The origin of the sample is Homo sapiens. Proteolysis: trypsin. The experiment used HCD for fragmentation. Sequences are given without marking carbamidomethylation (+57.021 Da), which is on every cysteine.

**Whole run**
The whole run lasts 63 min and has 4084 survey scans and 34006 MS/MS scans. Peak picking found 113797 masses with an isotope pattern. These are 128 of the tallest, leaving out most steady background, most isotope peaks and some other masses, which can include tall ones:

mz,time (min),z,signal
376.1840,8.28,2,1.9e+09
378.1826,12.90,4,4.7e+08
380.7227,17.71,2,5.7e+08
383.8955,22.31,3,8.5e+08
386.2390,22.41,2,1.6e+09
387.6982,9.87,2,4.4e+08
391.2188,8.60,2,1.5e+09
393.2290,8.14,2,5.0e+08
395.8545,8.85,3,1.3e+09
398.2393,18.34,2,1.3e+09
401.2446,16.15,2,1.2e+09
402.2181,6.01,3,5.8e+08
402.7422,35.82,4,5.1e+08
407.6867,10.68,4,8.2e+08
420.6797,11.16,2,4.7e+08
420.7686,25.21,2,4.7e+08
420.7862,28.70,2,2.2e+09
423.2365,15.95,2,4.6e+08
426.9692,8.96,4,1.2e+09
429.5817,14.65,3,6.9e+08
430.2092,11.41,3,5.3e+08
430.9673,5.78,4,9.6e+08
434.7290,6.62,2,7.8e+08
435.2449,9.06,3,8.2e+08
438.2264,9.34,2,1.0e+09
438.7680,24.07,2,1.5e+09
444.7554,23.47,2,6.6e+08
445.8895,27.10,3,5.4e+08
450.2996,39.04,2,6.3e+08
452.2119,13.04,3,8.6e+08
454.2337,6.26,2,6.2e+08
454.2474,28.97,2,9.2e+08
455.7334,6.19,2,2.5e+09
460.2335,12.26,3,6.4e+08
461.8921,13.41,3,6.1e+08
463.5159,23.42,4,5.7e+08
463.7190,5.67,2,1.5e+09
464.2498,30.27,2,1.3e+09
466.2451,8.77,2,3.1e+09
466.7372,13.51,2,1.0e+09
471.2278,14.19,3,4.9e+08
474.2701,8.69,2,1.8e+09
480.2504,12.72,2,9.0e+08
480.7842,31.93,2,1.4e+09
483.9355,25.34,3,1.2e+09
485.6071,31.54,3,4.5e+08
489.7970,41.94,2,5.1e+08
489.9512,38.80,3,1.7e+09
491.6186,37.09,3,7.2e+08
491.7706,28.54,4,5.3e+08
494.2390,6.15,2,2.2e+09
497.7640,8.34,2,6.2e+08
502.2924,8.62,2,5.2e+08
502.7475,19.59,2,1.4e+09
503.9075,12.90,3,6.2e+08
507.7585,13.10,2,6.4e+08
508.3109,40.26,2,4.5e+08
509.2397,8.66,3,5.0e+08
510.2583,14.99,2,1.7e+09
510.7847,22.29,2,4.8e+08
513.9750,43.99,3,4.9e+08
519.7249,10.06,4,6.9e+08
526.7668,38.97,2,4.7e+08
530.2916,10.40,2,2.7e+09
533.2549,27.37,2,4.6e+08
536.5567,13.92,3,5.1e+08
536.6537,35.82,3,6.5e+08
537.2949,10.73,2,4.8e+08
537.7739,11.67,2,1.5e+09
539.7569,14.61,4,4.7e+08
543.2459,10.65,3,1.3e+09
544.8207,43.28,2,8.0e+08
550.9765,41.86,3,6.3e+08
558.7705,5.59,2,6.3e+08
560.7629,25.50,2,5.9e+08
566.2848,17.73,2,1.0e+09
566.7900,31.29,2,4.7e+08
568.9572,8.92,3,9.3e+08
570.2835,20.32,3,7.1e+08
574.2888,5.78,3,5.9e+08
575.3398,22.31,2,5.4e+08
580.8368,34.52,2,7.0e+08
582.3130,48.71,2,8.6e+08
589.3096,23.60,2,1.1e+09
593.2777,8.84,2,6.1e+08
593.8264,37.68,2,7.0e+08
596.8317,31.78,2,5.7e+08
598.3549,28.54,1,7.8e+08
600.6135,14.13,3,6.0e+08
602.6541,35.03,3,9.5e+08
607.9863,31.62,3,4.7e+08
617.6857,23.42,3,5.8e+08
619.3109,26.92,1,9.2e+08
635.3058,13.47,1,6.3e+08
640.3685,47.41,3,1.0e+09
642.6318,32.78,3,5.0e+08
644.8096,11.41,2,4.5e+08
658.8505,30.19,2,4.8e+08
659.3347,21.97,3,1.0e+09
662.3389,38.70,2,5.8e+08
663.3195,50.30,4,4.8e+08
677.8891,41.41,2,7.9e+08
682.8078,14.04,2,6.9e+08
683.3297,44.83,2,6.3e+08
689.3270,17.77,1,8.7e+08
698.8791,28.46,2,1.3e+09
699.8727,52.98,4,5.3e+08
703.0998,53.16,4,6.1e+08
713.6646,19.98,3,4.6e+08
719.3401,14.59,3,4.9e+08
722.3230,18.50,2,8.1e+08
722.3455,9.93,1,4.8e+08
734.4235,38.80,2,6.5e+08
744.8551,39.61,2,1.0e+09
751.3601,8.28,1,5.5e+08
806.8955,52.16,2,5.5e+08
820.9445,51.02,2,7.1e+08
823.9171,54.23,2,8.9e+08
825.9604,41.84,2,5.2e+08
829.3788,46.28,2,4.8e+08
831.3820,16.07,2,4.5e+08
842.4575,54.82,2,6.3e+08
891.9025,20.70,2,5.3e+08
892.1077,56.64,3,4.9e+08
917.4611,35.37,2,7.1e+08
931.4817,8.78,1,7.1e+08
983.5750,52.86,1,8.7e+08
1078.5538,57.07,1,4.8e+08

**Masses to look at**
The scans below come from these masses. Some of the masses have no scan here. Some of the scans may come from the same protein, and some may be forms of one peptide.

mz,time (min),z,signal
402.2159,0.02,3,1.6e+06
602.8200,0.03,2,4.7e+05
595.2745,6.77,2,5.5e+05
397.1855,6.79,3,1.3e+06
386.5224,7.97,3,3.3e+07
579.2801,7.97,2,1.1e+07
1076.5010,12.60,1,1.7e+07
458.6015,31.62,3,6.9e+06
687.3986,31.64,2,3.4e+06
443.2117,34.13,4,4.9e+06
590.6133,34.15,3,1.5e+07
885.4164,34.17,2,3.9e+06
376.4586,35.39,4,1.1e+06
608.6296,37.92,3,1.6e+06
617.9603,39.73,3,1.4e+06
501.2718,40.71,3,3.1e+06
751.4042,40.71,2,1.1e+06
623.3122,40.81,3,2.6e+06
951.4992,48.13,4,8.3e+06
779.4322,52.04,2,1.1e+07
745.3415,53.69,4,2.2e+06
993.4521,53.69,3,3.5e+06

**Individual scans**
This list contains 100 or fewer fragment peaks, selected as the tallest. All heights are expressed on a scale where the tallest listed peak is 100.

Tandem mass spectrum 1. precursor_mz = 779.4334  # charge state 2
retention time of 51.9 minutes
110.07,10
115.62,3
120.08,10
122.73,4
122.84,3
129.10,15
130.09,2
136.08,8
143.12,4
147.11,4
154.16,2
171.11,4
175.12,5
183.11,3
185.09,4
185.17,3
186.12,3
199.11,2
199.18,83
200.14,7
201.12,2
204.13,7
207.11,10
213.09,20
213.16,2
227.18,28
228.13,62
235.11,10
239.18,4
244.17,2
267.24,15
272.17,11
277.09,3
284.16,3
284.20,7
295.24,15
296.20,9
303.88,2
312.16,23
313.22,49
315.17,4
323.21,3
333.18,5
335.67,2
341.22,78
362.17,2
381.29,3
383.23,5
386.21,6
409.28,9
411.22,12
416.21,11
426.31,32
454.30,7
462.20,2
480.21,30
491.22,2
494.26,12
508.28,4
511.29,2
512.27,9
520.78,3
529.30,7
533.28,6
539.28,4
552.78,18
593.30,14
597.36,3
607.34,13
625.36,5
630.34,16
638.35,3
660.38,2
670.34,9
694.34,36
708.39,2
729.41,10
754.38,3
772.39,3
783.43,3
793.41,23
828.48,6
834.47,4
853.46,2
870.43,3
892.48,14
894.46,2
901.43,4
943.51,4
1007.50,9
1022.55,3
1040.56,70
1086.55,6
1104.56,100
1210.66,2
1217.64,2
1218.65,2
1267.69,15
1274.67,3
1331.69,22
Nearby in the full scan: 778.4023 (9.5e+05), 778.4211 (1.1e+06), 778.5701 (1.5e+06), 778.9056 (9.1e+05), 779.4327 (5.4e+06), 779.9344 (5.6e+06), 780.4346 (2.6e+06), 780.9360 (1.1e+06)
Assigned peaks:
ion	m/z
y(1)-H2O	129.10
y(1)-NH3	130.09
int(IG-CO)	143.12
y(1)	147.11
int(IG)	171.11
int(VT-H2O)	183.11
int(PD-CO)	185.09
y(2)-H2O	186.12
a(2)	199.18
int(VT)	201.12
y(2)	204.13
int(PD)	213.09
b(2)	227.18
int(IGG)	228.13
int(M(ox)E)	277.09
b(3)	284.20
int(PDV)	312.16
a(4)	313.22
y(3)-H2O	315.17
b(4)-H2O	323.21
y(3)	333.18
b(4)	341.22
int(TIM(ox))	362.17
int(PDVV)	411.22
y(4)-CH4SO	416.21
a(5)	426.31
b(5)	454.30
y(4)-H2O	462.20
y(4)	480.21
int(TIM(ox)E)	491.22
int(PDVVT)	512.27
y(10)-CH4SO^2+	520.78
y(5)-CH4SO	529.30
y(10)^2+	552.78
y(5)	593.30
int(PDVVTI)	625.36
y(6)-CH4SO	630.34
y(6)	694.34
y(7)-CH4SO	729.41
y(7)	793.41
y(8)-CH4SO	828.48
y(8)	892.48
y(9)-CH4SO	943.51
y(9)	1007.50
y(10)-CH4SO	1040.56
y(10)-H2O	1086.55
y(10)	1104.56
y(12)-CH4SO	1210.66
y(11)	1217.64
y(11) isotope	1218.65
y(13)-CH4SO	1267.69
y(12)	1274.67
y(13)	1331.69
Top candidate: LIGGLPDVVTIM(ox)EGK (confidence 99%)
From: Myomesin-2 (MYOM2, P54296)

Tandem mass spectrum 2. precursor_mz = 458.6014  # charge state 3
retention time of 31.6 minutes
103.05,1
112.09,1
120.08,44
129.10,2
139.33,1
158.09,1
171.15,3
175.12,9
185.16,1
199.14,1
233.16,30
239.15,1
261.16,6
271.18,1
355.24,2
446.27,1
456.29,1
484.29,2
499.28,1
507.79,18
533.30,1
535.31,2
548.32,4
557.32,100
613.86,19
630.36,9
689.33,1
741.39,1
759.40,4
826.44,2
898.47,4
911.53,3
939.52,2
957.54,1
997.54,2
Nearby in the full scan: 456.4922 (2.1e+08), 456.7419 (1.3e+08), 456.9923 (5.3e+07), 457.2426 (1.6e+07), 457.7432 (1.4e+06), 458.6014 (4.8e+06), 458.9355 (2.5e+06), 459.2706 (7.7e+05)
Assigned peaks:
ion	m/z
imm(R-NH3)	112.09
imm(F)	120.08
y(1)-NH3	158.09
int(VV-CO)	171.15
y(1)	175.12
int(VV)	199.14
a(2)	233.16
b(2)	261.16
y(2)-NH3	271.18
int(VVR)	355.24
y(4)	446.27
int(VVRE)	484.29
y(9)-NH3^2+	499.28
y(9)^2+	507.79
y(5)	533.30
y(10)-H2O^2+	548.32
y(10)^2+	557.32
y(11)^2+	613.86
y(6)	630.36
y(7)-H2O	741.39
y(7)	759.40
y(8)-NH3	898.47
y(9)-NH3	997.54
Top candidate: FIVVREPSGTLR (confidence 99%)
From: Small ribosomal subunit protein mS22 (MRPS22, P82650)

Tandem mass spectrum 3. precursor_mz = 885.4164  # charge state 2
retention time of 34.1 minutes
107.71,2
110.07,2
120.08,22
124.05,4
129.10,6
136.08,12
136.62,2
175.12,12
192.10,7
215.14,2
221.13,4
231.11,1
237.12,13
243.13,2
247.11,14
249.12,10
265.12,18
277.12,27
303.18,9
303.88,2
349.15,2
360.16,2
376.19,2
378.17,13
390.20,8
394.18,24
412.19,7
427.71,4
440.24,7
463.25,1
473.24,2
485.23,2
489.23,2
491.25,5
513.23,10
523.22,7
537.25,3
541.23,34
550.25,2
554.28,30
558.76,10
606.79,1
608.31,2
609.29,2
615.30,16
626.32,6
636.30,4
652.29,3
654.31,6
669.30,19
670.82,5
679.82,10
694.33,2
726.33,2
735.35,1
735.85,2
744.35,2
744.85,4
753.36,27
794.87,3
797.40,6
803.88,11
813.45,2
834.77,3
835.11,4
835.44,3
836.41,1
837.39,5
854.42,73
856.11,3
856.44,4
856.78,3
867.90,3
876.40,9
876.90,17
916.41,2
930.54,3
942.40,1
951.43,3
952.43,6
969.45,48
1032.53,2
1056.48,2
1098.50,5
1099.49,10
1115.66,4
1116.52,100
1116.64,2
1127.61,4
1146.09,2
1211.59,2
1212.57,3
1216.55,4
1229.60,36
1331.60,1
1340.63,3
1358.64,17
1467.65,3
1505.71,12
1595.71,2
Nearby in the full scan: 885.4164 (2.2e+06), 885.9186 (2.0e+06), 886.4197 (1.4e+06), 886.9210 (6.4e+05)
Assigned peaks:
ion	m/z
imm(H)	110.07
imm(F)	120.08
imm(Y)	136.08
y(1)	175.12
int(EI-CO)	215.14
int(TF-CO)	221.13
int(TF-H2O)	231.11
a(2)	237.12
int(EI)	243.13
b(2)-H2O	247.11
int(TF)	249.12
b(2)	265.12
int(FE)	277.12
y(2)	303.18
int(TFE-H2O)	360.16
int(IFD)	376.19
int(TFE)	378.17
int(FEI)	390.20
b(3)-H2O	394.18
b(3)	412.19
y(7)^2+	427.71
y(3)	440.24
y(8)^2+	485.23
int(TFEI)	491.25
a(4)	513.23
b(4)-H2O	523.22
y(4)-NH3	537.25
b(4)	541.23
y(9)-NH3^2+	550.25
y(4)	554.28
y(9)^2+	558.76
y(10)-NH3^2+	606.79
y(10)^2+	615.30
a(5)	626.32
b(5)-H2O	636.30
b(5)	654.31
y(5)	669.30
y(11)-H2O^2+	670.82
y(11)^2+	679.82
y(12)-H2O^2+	744.35
y(12)-NH3^2+	744.85
y(12)^2+	753.36
y(13)-H2O^2+	794.87
y(6)	797.40
y(13)^2+	803.88
y(7)-H2O	836.41
y(7)-NH3	837.39
y(7)	854.42
precursor-H2O^2+	876.40
precursor-NH3^2+	876.90
b(7)	916.41
y(8)-H2O	951.43
y(8)-NH3	952.43
y(8)	969.45
y(9)-H2O	1098.50
y(9)-NH3	1099.49
y(9)	1116.52
y(10)-H2O	1211.59
y(10)-NH3	1212.57
b(10)	1216.55
y(10)	1229.60
y(11)-H2O	1340.63
y(11)	1358.64
b(12)	1467.65
y(12)	1505.71
b(13)	1595.71
Top candidate: YTFEIFDGKDNHQR (confidence 99%)
From: Myomesin-2 (MYOM2, P54296)

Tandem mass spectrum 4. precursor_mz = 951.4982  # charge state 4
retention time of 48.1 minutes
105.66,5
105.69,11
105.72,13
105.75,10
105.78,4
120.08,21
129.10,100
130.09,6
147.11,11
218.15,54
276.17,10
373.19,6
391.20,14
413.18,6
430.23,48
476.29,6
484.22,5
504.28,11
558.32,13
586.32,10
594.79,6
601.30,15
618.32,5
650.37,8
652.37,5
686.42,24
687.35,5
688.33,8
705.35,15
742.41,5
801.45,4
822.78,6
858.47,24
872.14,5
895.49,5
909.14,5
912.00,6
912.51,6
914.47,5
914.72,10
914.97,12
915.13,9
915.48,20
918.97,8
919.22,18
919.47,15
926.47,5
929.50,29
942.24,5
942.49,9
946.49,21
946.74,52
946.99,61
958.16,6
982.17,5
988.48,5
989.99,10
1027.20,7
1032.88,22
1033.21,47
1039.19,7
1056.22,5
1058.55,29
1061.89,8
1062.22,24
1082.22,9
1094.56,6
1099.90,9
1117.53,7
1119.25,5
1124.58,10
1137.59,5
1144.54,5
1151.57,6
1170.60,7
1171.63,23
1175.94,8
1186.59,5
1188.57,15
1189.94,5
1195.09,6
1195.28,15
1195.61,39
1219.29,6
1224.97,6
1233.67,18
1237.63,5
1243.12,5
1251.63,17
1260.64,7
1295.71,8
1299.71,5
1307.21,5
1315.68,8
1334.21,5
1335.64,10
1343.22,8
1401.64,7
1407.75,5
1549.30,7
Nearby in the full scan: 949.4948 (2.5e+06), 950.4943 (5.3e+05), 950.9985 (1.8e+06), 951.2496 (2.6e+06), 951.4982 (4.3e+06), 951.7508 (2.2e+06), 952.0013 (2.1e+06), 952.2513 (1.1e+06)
Assigned peaks: no assignments
Top candidate: unassigned

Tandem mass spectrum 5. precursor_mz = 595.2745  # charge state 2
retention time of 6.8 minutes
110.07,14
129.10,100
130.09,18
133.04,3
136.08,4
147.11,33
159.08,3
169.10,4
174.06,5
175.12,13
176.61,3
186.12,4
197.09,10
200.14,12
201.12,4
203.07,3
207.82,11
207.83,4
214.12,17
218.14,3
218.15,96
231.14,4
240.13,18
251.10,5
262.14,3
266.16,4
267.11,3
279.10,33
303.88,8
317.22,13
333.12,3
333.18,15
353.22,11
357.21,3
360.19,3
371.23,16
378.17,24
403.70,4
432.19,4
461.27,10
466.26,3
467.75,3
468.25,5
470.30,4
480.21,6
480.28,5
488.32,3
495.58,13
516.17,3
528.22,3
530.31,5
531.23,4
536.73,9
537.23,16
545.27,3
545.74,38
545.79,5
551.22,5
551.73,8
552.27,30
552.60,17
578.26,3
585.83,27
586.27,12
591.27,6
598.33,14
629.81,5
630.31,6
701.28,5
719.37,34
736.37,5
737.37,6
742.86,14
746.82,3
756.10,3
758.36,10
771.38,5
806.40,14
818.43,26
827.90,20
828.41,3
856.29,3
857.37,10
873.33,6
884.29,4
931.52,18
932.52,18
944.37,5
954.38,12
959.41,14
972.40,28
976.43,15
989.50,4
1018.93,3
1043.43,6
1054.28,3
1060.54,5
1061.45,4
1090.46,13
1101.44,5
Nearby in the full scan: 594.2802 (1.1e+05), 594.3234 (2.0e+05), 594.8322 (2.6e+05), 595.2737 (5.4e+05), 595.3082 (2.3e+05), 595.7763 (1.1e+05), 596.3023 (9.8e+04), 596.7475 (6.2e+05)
Assigned peaks:
ion	m/z
imm(H)	110.07
y(1)-H2O	129.10
y(1)-NH3	130.09
imm(C(cam))	133.04
y(1)	147.11
a(2)	186.12
b(2)-NH3	197.09
y(2)-H2O	200.14
y(2)-NH3	201.12
b(2)	214.12
y(2)	218.15
y(3)	333.18
b(3)	432.19
y(4)	461.27
y(7)-NH3^2+	480.21
int(W(diox)CH)	516.17
y(8)-H2O^2+	536.73
y(8)-NH3^2+	537.23
y(8)^2+	545.74
precursor-H2O^2+	586.27
y(5)	598.33
y(6)	758.36
b(6)	857.37
b(7)-H2O	954.38
y(7)-NH3	959.41
b(7)	972.40
y(7)	976.43
b(8)	1043.43
y(8)	1090.46
Top candidate: VNW(diox)CHKDAK (confidence 90%)
From: Myomesin-2 (MYOM2, P54296)

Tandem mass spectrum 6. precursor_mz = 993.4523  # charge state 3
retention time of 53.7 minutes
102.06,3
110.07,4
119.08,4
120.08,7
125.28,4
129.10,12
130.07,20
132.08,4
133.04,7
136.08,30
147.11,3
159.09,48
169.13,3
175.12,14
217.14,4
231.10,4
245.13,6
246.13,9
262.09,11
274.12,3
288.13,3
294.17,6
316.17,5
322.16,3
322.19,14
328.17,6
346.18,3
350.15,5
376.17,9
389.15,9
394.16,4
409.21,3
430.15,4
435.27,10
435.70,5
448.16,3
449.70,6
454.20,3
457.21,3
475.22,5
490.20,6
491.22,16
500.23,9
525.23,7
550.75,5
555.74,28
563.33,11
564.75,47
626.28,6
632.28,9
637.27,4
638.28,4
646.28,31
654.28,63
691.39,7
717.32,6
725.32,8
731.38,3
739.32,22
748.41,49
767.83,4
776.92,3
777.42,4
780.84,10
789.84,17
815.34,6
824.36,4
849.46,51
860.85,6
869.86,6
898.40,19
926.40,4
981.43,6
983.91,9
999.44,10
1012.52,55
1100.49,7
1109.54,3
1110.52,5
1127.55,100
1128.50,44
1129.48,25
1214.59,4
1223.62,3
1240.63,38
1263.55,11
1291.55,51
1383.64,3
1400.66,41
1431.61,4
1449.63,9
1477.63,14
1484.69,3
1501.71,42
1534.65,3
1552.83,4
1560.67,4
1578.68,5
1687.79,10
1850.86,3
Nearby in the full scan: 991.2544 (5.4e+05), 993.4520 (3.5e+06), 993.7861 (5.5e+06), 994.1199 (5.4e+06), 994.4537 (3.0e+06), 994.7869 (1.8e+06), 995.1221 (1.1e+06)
Assigned peaks:
ion	m/z
imm(E)	102.06
imm(H)	110.07
imm(F)	120.08
imm(C(cam))	133.04
imm(Y)	136.08
imm(W)	159.09
y(1)	175.12
int(TE)	231.10
int(CI-CO)	246.13
int(TC)	262.09
int(CI)	274.12
int(WT)	288.13
b(2)	294.17
int(YW-CO)	322.16
y(2)	322.19
int(PFT-H2O)	328.17
int(PFT)	346.18
int(YW)	350.15
b(6)^2+	376.17
int(CID)	389.15
int(TEY)	394.16
int(WTC-H2O)	430.15
y(3)	435.27
int(WTC)	448.16
b(7)^2+	449.70
b(3)	454.20
int(EPFT)	475.22
int(TCID)	490.20
b(8)-H2O^2+	491.22
b(8)^2+	500.23
b(4)	525.23
b(9)-H2O^2+	555.74
y(4)	563.33
b(9)^2+	564.75
a(5)	626.28
b(10)-H2O^2+	637.27
int(PFTEY)	638.28
b(10)^2+	646.28
b(5)	654.28
y(5)	691.39
y(6)-NH3	731.38
b(11)^2+	739.32
y(6)	748.41
b(12)-H2O^2+	780.84
b(12)^2+	789.84
int(PFTEYW)	824.36
y(7)	849.46
b(13)-H2O^2+	860.85
b(13)^2+	869.86
b(7)	898.40
b(14)^2+	926.40
b(8)-H2O	981.43
b(15)^2+	983.91
b(8)	999.44
y(8)	1012.52
a(9)	1100.49
y(9)-H2O	1109.54
y(9)-NH3	1110.52
y(9)	1127.55
b(9)	1128.50
y(10)	1240.63
a(10)	1263.55
b(10)	1291.55
y(11)-NH3	1383.64
y(11)	1400.66
a(11)	1449.63
b(11)	1477.63
y(12)-NH3	1484.69
y(12)	1501.71
b(12)-H2O	1560.67
b(12)	1578.68
y(13)	1687.79
y(14)	1850.86
Top candidate: RHCAEPFTEYWTCIDYTGQQLFR (confidence 99%)
From: NADH dehydrogenase [ubiquinone] 1 alpha subcomplex subunit 8 (NDUFA8, P51970)
Probably co-isolated: LMALSNEIKNPTIPLKSELAYEIFDK (3+, m/z 993.21): y(1) 147.11, b(2) 245.13, b(3) 316.17, y(3) 409.21, y(10) 1214.59, y(13) 1552.83

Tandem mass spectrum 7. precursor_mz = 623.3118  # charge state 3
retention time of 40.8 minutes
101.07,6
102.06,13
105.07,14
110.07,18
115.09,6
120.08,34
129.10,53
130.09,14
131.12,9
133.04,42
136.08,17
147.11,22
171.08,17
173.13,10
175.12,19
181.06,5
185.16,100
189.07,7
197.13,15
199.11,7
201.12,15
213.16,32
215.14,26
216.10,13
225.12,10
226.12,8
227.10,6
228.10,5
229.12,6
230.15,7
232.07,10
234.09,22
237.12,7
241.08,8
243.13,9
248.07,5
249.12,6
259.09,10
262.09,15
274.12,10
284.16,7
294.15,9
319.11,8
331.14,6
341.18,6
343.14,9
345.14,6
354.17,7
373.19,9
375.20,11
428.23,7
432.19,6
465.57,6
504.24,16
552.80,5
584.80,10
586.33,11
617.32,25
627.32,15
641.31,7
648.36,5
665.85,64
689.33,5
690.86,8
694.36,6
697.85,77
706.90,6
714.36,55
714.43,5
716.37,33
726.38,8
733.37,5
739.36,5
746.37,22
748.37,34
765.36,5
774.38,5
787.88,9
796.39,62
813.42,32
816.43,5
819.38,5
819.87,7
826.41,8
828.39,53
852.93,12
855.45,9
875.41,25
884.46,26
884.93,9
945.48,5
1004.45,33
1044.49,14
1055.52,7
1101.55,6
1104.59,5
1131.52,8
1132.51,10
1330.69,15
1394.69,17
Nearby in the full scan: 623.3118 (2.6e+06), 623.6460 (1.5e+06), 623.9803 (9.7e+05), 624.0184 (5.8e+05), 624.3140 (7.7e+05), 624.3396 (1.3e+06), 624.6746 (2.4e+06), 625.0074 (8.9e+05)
Assigned peaks:
ion	m/z
imm(Q)	101.07
imm(E)	102.06
imm(F)	120.08
y(1)-H2O	129.10
y(1)-NH3	130.09
imm(C(cam))	133.04
y(1)	147.11
a(2)	185.16
b(2)	213.16
y(2)-CH4SO	230.15
y(2)	294.15
b(3)	373.19
y(9)-CH4SO^2+	552.80
y(9)^2+	584.80
y(11)-CH4SO^2+	665.85
y(11)-NH3^2+	689.33
y(11)^2+	697.85
b(12)^2+	714.36
y(12)-CH4SO^2+	716.37
y(12)-H2O^2+	739.36
y(12)^2+	748.37
y(13)-CH4SO^2+	796.39
y(13)-H2O^2+	819.38
y(13)-NH3^2+	819.87
y(13)^2+	828.39
y(14)-CH4SO^2+	852.93
y(14)^2+	884.93
y(9)-CH4SO	1104.59
y(11)-CH4SO	1330.69
y(11)	1394.69
Top candidate: VLCTPEGIRLQCFM(ox)K (confidence 99%)
From: Myomesin-2 (MYOM2, P54296)

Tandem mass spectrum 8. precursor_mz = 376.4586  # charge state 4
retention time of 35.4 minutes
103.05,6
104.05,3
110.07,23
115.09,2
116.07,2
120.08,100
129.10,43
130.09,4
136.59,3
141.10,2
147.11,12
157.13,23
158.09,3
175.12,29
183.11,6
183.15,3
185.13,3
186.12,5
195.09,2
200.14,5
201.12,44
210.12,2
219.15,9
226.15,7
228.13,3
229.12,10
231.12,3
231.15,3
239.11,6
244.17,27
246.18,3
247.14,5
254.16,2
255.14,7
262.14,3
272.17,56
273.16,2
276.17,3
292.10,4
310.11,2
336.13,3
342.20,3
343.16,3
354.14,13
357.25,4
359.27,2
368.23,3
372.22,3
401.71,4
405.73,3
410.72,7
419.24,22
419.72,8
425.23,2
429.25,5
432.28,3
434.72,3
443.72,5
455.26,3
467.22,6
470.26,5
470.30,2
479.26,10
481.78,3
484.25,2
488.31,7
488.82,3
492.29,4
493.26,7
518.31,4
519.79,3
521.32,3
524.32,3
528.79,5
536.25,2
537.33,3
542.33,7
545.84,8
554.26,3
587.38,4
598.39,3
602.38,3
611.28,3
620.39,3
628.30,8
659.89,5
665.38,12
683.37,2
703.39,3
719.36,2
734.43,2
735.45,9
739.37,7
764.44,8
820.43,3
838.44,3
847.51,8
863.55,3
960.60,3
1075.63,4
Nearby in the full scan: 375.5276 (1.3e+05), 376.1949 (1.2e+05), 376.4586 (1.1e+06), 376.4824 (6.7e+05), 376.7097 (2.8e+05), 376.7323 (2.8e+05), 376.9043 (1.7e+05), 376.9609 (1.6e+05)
Assigned peaks:
ion	m/z
imm(H)	110.07
imm(F)	120.08
y(2)^2+	136.59
y(1)-NH3	158.09
y(1)	175.12
int(LS-H2O)	183.11
int(GK)	186.12
int(LS)	201.12
y(3)^2+	210.12
int(VF-CO)	219.15
int(DL)	229.12
b(2)	239.11
int(VF)	247.14
y(2)-H2O	254.16
y(2)-NH3	255.14
y(2)	272.17
int(SGK)	273.16
b(3)-H2O	336.13
b(3)	354.14
int(SGKV)	372.22
b(8)-H2O^2+	410.72
y(3)	419.24
b(8)^2+	419.72
b(4)	467.22
b(9)-H2O^2+	484.25
b(9)^2+	493.26
y(4)	518.31
b(5)-H2O	536.25
b(5)	554.26
b(6)	611.28
y(5)	665.38
b(7)	739.37
y(6)	764.44
b(8)-H2O	820.43
b(8)	838.44
Top candidate: HTDLSGKVFVFPR (confidence 99%)
From: Serum amyloid P-component (APCS, P02743)

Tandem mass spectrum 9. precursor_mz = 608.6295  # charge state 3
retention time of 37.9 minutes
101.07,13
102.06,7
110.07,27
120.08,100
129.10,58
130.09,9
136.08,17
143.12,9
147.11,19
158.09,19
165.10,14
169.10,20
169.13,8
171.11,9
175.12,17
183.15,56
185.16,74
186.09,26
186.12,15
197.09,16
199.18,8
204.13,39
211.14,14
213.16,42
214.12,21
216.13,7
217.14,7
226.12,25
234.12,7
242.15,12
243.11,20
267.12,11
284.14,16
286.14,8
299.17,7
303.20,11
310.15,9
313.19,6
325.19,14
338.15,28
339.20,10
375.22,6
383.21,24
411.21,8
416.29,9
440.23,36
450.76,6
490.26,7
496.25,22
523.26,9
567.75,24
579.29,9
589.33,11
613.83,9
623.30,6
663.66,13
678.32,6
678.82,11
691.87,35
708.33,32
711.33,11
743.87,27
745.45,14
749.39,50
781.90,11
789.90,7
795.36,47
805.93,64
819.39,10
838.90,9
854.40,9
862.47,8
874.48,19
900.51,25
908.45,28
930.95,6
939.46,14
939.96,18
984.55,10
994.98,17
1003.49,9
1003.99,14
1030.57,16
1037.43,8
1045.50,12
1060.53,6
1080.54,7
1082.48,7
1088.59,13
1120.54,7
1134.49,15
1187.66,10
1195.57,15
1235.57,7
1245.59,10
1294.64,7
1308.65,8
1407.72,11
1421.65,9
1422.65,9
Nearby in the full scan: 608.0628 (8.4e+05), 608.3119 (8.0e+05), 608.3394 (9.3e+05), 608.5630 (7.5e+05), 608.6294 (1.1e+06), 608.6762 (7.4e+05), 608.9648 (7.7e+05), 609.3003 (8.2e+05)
Assigned peaks:
ion	m/z
imm(Q)	101.07
imm(E)	102.06
imm(H)	110.07
imm(F)	120.08
imm(Y)	136.08
y(1)-NH3	158.09
y(1)	175.12
a(2)	310.15
int(LQA)	313.19
b(2)	338.15
y(4)	496.25
y(9)^2+	523.26
b(4)	579.29
y(11)^2+	623.30
y(12)-H2O^2+	678.32
y(12)-NH3^2+	678.82
y(6)	708.33
y(13)^2+	743.87
y(7)	795.36
y(14)^2+	838.90
y(8)	908.45
y(9)	1045.50
y(11)	1245.59
Top candidate: FW(kyn)LQAEHLSPDASYR (confidence 90%)
From: Myomesin-2 (MYOM2, P54296)

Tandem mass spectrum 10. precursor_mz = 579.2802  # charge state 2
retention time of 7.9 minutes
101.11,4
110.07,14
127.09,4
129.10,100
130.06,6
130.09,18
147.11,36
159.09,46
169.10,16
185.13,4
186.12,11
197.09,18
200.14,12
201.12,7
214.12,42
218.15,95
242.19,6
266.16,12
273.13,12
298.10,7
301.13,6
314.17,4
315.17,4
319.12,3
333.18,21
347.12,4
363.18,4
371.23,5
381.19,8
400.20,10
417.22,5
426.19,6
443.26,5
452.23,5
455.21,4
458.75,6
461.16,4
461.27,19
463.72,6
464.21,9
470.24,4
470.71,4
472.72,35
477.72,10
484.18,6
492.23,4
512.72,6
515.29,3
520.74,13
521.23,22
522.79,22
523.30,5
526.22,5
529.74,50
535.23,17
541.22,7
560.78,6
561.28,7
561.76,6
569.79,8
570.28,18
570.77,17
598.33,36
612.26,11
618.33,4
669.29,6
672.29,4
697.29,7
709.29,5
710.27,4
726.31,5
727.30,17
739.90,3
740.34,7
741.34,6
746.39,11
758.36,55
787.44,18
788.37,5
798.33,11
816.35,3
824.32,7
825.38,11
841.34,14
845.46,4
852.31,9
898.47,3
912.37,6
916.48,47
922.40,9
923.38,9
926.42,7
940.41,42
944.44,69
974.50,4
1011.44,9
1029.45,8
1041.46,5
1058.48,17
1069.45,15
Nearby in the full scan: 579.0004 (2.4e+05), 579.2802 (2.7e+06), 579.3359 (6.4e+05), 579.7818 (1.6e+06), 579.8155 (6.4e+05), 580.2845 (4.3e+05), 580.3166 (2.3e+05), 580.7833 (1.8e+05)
Compared with scan 5, this peptide measures about 31.99 Da lighter. Shared peaks include scan 5's b(2), y(1), y(2), y(3), y(4), y(5) and y(6). Moved by the same mass: that scan's b(3) to 400.20, b(6) to 825.38, b(7) to 940.41, b(8) to 1011.44, y(7) to 944.44.
Assigned peaks:
ion	m/z
imm(K)	101.11
imm(H)	110.07
y(1)-H2O	129.10
y(1)-NH3	130.09
y(1)	147.11
imm(W)	159.09
a(2)	186.12
b(2)-NH3	197.09
y(2)-H2O	200.14
y(2)-NH3	201.12
b(2)	214.12
y(2)	218.15
int(HK)	266.16
int(NW-CO)	273.13
int(CH)	298.10
int(NW)	301.13
y(3)-H2O	315.17
int(WC-CO)	319.12
y(3)	333.18
int(WC)	347.12
int(HKD)	381.19
b(3)	400.20
int(CHK)	426.19
y(4)-H2O	443.26
int(HKDA)	452.23
int(NWC)	461.16
y(4)	461.27
y(7)-H2O^2+	463.72
y(7)-NH3^2+	464.21
b(7)^2+	470.71
y(7)^2+	472.72
int(WCH)	484.18
y(8)-H2O^2+	520.74
y(8)-NH3^2+	521.23
y(8)^2+	529.74
int(CHKD)	541.22
precursor-NH3^2+	570.77
y(5)	598.33
a(5)	669.29
b(5)	697.29
y(6)-H2O	740.34
y(6)-NH3	741.34
y(6)	758.36
b(6)	825.38
b(7)-H2O	922.40
b(7)-NH3	923.38
y(7)-H2O	926.42
b(7)	940.41
y(7)	944.44
b(8)	1011.44
y(8)-NH3	1041.46
y(8)	1058.48
Top candidate: VNWCHKDAK (confidence 99%)
From: Myomesin-2 (MYOM2, P54296)
Probably co-isolated: IAEVGAGGNKSR (2+, m/z 579.82): b(2) 185.13, b(3) 314.17, y(6) 618.33, y(8) 746.39, y(9) 845.46, y(10) 974.50

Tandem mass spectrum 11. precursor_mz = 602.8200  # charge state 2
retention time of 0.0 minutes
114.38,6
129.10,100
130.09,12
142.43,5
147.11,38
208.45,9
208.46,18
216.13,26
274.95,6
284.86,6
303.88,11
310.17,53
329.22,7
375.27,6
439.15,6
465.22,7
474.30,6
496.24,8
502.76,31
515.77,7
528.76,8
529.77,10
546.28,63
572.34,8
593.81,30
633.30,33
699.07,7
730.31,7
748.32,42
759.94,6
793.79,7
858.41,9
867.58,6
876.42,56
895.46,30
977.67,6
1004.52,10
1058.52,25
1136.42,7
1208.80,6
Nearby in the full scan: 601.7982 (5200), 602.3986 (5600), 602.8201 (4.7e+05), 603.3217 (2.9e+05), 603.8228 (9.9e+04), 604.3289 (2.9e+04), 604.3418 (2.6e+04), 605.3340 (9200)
Assigned peaks:
ion	m/z
y(1)-H2O	129.10
y(1)-NH3	130.09
y(1)	147.11
int(SK)	216.13
y(2)	310.17
b(3)	329.22
int(DHGE)	439.15
y(4)	496.24
y(8)^2+	502.76
b(9)^2+	529.77
y(9)^2+	546.28
b(5)	572.34
precursor-H2O^2+	593.81
y(5)	633.30
y(6)-H2O	730.31
y(6)	748.32
y(7)-H2O	858.41
y(7)	876.42
b(8)	895.46
y(8)	1004.52
b(9)	1058.52
Top candidate: LSKKDHGEYK (confidence 99%)
From: Myomesin-2 (MYOM2, P54296)

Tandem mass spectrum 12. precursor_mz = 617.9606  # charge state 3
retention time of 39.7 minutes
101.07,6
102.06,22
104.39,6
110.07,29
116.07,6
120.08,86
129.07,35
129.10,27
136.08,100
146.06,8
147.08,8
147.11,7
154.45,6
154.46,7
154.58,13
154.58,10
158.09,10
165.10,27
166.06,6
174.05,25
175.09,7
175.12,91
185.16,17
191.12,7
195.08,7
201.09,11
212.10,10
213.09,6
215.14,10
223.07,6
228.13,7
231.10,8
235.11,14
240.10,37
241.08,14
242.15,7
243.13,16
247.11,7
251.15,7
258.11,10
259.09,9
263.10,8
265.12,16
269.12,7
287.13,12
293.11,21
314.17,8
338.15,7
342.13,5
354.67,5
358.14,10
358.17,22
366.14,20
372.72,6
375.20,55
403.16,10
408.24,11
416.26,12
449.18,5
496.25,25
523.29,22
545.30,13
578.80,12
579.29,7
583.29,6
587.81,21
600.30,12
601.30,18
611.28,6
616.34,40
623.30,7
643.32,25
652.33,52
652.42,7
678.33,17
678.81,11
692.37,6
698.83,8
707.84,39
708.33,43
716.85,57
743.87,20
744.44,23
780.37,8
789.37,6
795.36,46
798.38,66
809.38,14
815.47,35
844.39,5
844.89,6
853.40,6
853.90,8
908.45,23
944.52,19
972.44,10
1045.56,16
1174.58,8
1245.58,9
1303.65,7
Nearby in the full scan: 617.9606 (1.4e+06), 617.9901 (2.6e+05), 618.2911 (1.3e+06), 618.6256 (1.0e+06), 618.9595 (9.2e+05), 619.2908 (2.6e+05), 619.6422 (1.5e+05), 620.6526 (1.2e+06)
Relative to scan 9, this peptide measures about 27.99 Da heavier. The peaks in common include that scan's y(1), y(4), y(6), y(7), y(8), y(11), y(11)^2+ and y(13)^2+. Moved by the same mass: scan 9's b(2) to 366.14.
Assigned peaks:
ion	m/z
imm(Q)	101.07
imm(E)	102.06
imm(H)	110.07
imm(F)	120.08
imm(Y)	136.08
y(1)-NH3	158.09
y(1)	175.12
a(2)	338.15
y(6)^2+	354.67
b(2)	366.14
y(4)	496.25
y(5)	611.28
y(11)^2+	623.30
b(11)^2+	678.81
y(6)	708.33
y(13)^2+	743.87
y(7)	795.36
y(14)-NH3^2+	844.39
y(14)-NH3^2+ isotope	844.89
y(8)	908.45
y(11)	1245.58
Top candidate: FW(diox)LQAEHLSPDASYR (confidence 90%)
From: Myomesin-2 (MYOM2, P54296)

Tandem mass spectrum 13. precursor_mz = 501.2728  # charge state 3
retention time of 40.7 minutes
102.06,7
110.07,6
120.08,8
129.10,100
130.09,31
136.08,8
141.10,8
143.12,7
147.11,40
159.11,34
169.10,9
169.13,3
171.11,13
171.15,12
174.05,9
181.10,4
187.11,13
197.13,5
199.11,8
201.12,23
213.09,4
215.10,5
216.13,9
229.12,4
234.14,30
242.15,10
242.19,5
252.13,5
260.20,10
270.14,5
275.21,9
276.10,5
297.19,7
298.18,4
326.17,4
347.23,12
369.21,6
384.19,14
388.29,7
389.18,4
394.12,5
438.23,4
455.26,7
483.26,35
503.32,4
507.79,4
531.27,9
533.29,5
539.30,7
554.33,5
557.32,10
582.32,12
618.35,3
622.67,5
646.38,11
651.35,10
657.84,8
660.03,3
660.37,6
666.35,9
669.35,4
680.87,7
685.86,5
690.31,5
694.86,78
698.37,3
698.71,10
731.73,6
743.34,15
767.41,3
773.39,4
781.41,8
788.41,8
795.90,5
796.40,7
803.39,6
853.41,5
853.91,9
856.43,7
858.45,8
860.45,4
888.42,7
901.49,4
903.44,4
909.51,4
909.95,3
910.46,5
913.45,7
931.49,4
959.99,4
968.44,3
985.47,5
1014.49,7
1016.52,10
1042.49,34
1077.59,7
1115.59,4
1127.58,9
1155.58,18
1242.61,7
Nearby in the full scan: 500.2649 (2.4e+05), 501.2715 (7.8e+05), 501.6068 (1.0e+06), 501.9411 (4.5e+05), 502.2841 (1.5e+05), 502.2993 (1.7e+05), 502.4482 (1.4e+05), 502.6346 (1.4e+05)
Assigned peaks:
ion	m/z
imm(E)	102.06
y(1)-H2O	129.10
y(1)-NH3	130.09
a(2)	143.12
y(1)	147.11
b(2)	171.11
y(2)-H2O	216.13
y(2)	234.14
y(3)	347.23
b(3)	389.18
y(9)^2+	507.79
int(GW(diox)VR)	531.27
y(5)	533.29
y(10)^2+	557.32
y(6)	646.38
y(11)-NH3^2+	657.84
y(11)^2+	666.35
y(12)-H2O^2+	685.86
y(12)^2+	694.86
b(7)	856.43
y(8)	858.45
a(10)	1127.58
b(10)	1155.58
Top candidate: LGW(diox)VRPDLGELSK (confidence 90%)
From: NADH dehydrogenase [ubiquinone] 1 alpha subcomplex subunit 8 (NDUFA8, P51970)

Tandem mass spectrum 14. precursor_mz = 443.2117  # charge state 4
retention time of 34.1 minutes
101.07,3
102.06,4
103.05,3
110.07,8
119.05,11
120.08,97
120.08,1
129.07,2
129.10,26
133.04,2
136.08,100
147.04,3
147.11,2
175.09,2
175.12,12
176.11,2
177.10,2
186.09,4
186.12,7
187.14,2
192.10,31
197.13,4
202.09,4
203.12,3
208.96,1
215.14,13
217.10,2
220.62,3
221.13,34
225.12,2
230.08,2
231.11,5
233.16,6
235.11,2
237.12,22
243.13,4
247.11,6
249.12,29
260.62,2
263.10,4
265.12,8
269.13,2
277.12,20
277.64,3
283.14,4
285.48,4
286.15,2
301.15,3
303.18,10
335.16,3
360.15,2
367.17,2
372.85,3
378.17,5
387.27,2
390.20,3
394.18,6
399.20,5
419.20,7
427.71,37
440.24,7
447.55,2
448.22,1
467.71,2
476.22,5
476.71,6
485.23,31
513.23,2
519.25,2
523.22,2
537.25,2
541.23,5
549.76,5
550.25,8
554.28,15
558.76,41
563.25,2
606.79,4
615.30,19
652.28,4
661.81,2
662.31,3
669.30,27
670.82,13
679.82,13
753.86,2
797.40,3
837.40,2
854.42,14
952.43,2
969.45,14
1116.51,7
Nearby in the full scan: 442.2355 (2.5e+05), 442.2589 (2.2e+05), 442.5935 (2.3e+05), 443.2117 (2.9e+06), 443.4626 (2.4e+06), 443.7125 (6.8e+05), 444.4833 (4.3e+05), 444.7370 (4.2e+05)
The same neutral mass as scan 3, in a different charge state and at about the same time. Recurring here: that scan's y(7), y(7)^2+, y(8), y(8)^2+, y(9), y(9)^2+, y(10)^2+ and y(11)^2+.
Assigned peaks:
ion	m/z
imm(Q)	101.07
imm(E)	102.06
imm(H)	110.07
imm(F)	120.08
imm(Y)	136.08
y(1)	175.12
int(GK)	186.12
int(EI-CO)	215.14
y(3)^2+	220.62
int(TF-CO)	221.13
int(EI-H2O)	225.12
int(TF-H2O)	231.11
int(FD-CO)	235.11
a(2)	237.12
int(EI)	243.13
b(2)-H2O	247.11
int(TF)	249.12
int(FD)	263.10
b(2)	265.12
y(4)-NH3^2+	269.13
int(FE)	277.12
y(4)^2+	277.64
y(7)^3+	285.48
y(2)-NH3	286.15
int(DGK)	301.15
y(2)	303.18
y(5)^2+	335.16
int(TFE-H2O)	360.15
y(9)^3+	372.85
int(TFE)	378.17
y(6)-H2O^2+	390.20
b(3)-H2O	394.18
y(6)^2+	399.20
y(7)-NH3^2+	419.20
y(7)^2+	427.71
y(3)	440.24
int(FDGK)	448.22
y(8)-H2O^2+	476.22
y(8)-NH3^2+	476.71
y(8)^2+	485.23
a(4)	513.23
b(4)-H2O	523.22
y(4)-NH3	537.25
b(4)	541.23
y(9)-H2O^2+	549.76
y(9)-NH3^2+	550.25
y(4)	554.28
y(9)^2+	558.76
y(10)-NH3^2+	606.79
y(10)^2+	615.30
y(5)-NH3	652.28
y(5)	669.30
y(11)-H2O^2+	670.82
y(11)^2+	679.82
y(6)	797.40
y(7)-NH3	837.40
y(7)	854.42
y(8)-NH3	952.43
y(8)	969.45
y(9)	1116.51
Top candidate: YTFEIFDGKDNHQR (confidence 99%)
From: Myomesin-2 (MYOM2, P54296)

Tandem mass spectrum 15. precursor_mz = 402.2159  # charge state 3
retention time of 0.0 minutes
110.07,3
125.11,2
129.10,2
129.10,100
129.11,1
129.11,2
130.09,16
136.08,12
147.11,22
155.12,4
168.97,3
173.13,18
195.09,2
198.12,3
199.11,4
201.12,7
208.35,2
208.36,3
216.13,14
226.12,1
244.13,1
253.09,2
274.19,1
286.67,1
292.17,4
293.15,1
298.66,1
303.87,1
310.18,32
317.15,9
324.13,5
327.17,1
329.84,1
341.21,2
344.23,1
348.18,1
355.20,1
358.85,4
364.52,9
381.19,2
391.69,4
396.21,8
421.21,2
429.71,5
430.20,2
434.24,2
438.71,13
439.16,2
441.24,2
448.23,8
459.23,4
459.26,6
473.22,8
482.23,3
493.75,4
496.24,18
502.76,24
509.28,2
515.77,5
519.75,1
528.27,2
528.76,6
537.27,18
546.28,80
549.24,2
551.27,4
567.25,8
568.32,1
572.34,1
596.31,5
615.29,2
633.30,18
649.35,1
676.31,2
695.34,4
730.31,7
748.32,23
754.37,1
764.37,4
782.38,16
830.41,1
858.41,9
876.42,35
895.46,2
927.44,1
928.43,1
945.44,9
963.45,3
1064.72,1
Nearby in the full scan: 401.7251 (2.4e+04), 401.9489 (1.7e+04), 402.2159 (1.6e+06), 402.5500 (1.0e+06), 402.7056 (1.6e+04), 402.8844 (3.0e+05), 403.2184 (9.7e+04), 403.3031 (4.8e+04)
The same neutral mass as scan 11, at another charge and at about the same time. The peaks in common include scan 11's y(1), y(2), y(4), y(5), y(6), y(7), y(8)^2+ and y(9)^2+.
Assigned peaks:
ion	m/z
imm(H)	110.07
y(1)-H2O	129.10
y(1)-NH3	130.09
imm(Y)	136.08
y(1)	147.11
a(2)	173.13
int(HG)	195.09
int(SK-H2O)	198.12
b(2)	201.12
int(SK)	216.13
int(KD)	244.13
int(DH)	253.09
b(5)^2+	286.67
y(2)-H2O	292.17
y(2)-NH3	293.15
y(2)	310.18
y(5)^2+	317.15
int(HGE)	324.13
b(6)^2+	355.20
y(9)^3+	364.52
int(KDH)	381.19
precursor-H2O^3+	396.21
y(3)-H2O	421.21
y(7)-H2O^2+	429.71
y(7)-NH3^2+	430.20
y(7)^2+	438.71
int(DHGE)	439.16
b(8)^2+	448.23
int(SKKD)	459.26
y(8)-H2O^2+	493.75
y(4)	496.24
y(8)^2+	502.76
int(KKDH)	509.28
y(9)-H2O^2+	537.27
y(9)^2+	546.28
b(5)	572.34
y(5)-H2O	615.29
y(5)	633.30
y(6)-H2O	730.31
y(6)	748.32
y(7)-H2O	858.41
y(7)	876.42
b(8)	895.46
Top candidate: LSKKDHGEYK (confidence 99%)
From: Myomesin-2 (MYOM2, P54296)

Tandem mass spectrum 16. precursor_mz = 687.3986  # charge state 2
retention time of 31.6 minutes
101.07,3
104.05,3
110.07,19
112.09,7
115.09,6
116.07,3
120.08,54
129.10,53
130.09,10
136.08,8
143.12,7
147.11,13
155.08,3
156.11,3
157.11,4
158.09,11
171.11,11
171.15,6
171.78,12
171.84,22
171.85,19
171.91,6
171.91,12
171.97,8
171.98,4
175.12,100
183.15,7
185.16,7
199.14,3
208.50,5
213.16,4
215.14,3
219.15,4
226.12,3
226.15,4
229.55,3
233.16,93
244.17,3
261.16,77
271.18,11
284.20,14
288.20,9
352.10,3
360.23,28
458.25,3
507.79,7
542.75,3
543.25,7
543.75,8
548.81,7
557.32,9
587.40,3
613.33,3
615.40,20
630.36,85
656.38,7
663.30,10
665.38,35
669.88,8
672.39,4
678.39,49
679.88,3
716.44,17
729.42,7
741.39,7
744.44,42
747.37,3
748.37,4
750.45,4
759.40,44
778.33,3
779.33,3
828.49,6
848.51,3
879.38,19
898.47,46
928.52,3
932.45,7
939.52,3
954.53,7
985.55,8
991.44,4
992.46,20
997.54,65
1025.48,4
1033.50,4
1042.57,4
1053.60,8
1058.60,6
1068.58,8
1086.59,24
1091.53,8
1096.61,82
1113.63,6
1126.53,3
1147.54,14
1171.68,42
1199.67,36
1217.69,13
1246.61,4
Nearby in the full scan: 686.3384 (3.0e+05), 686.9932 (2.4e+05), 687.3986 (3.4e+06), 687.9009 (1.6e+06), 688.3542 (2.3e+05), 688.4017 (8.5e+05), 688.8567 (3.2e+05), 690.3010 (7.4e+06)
The same neutral mass as scan 2, in a different charge state and at about the same time. The peaks in common include scan 2's b(2), y(1), y(6), y(7), y(9)^2+ and y(10)^2+.
Assigned peaks:
ion	m/z
imm(R-NH3)	112.09
imm(F)	120.08
y(1)-H2O	157.11
y(1)-NH3	158.09
int(VV-CO)	171.15
y(1)	175.12
int(IV-CO)	185.16
int(VV)	199.14
int(IV)	213.16
int(TL)	215.14
a(2)	233.16
b(2)	261.16
y(2)-NH3	271.18
y(2)	288.20
b(3)	360.23
y(8)^2+	458.25
y(9)^2+	507.79
y(10)-NH3^2+	548.81
y(10)^2+	557.32
a(5)	587.40
y(6)-NH3	613.33
b(5)	615.40
y(6)	630.36
precursor-H2O^2+	678.39
a(6)	716.44
y(7)-H2O	741.39
b(6)	744.44
y(7)	759.40
y(8)-NH3	898.47
b(8)	928.52
b(9)	985.55
y(9)-NH3	997.54
a(10)	1058.60
b(10)-H2O	1068.58
b(10)	1086.59
y(10)-NH3	1096.61
y(10)	1113.63
a(11)	1171.68
b(11)	1199.67
Top candidate: FIVVREPSGTLR (confidence 99%)
From: Small ribosomal subunit protein mS22 (MRPS22, P82650)

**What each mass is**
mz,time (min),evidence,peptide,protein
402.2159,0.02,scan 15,LSKKDHGEYK,MYOM2
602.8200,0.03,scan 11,LSKKDHGEYK,MYOM2
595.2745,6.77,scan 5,VNW(diox)CHKDAK,MYOM2
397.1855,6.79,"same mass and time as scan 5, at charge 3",VNW(diox)CHKDAK,MYOM2
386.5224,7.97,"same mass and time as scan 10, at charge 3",VNWCHKDAK,MYOM2
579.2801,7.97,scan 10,VNWCHKDAK,MYOM2
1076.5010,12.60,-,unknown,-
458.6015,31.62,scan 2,FIVVREPSGTLR,MRPS22
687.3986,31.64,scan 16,FIVVREPSGTLR,MRPS22
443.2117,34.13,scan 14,YTFEIFDGKDNHQR,MYOM2
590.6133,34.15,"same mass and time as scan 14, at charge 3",YTFEIFDGKDNHQR,MYOM2
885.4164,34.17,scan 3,YTFEIFDGKDNHQR,MYOM2
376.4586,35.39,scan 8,HTDLSGKVFVFPR,APCS
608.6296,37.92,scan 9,FW(kyn)LQAEHLSPDASYR,MYOM2
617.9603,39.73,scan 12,FW(diox)LQAEHLSPDASYR,MYOM2
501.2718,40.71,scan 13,LGW(diox)VRPDLGELSK,NDUFA8
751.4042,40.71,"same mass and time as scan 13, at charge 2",LGW(diox)VRPDLGELSK,NDUFA8
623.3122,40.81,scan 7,VLCTPEGIRLQCFM(ox)K,MYOM2
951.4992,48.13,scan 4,unknown,-
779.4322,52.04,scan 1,LIGGLPDVVTIM(ox)EGK,MYOM2
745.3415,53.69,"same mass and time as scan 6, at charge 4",RHCAEPFTEYWTCIDYTGQQLFR,NDUFA8
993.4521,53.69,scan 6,RHCAEPFTEYWTCIDYTGQQLFR,NDUFA8

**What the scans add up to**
- Scans 1, 3, 5, 7, 9, 10, 11, 12, 14 and 15: 6 peptides of Myomesin-2 (MYOM2, P54296). These scans cover residues 1034-1048, 1190-1199, 1240-1254, 1262-1270, 1301-1314 and 1346-1360 of its 1465 residues.
- Scans 6 and 13: 2 peptides of NADH dehydrogenase [ubiquinone] 1 alpha subcomplex subunit 8 (NDUFA8, P51970). These scans cover residues 76-98 and 115-127 of its 172 residues.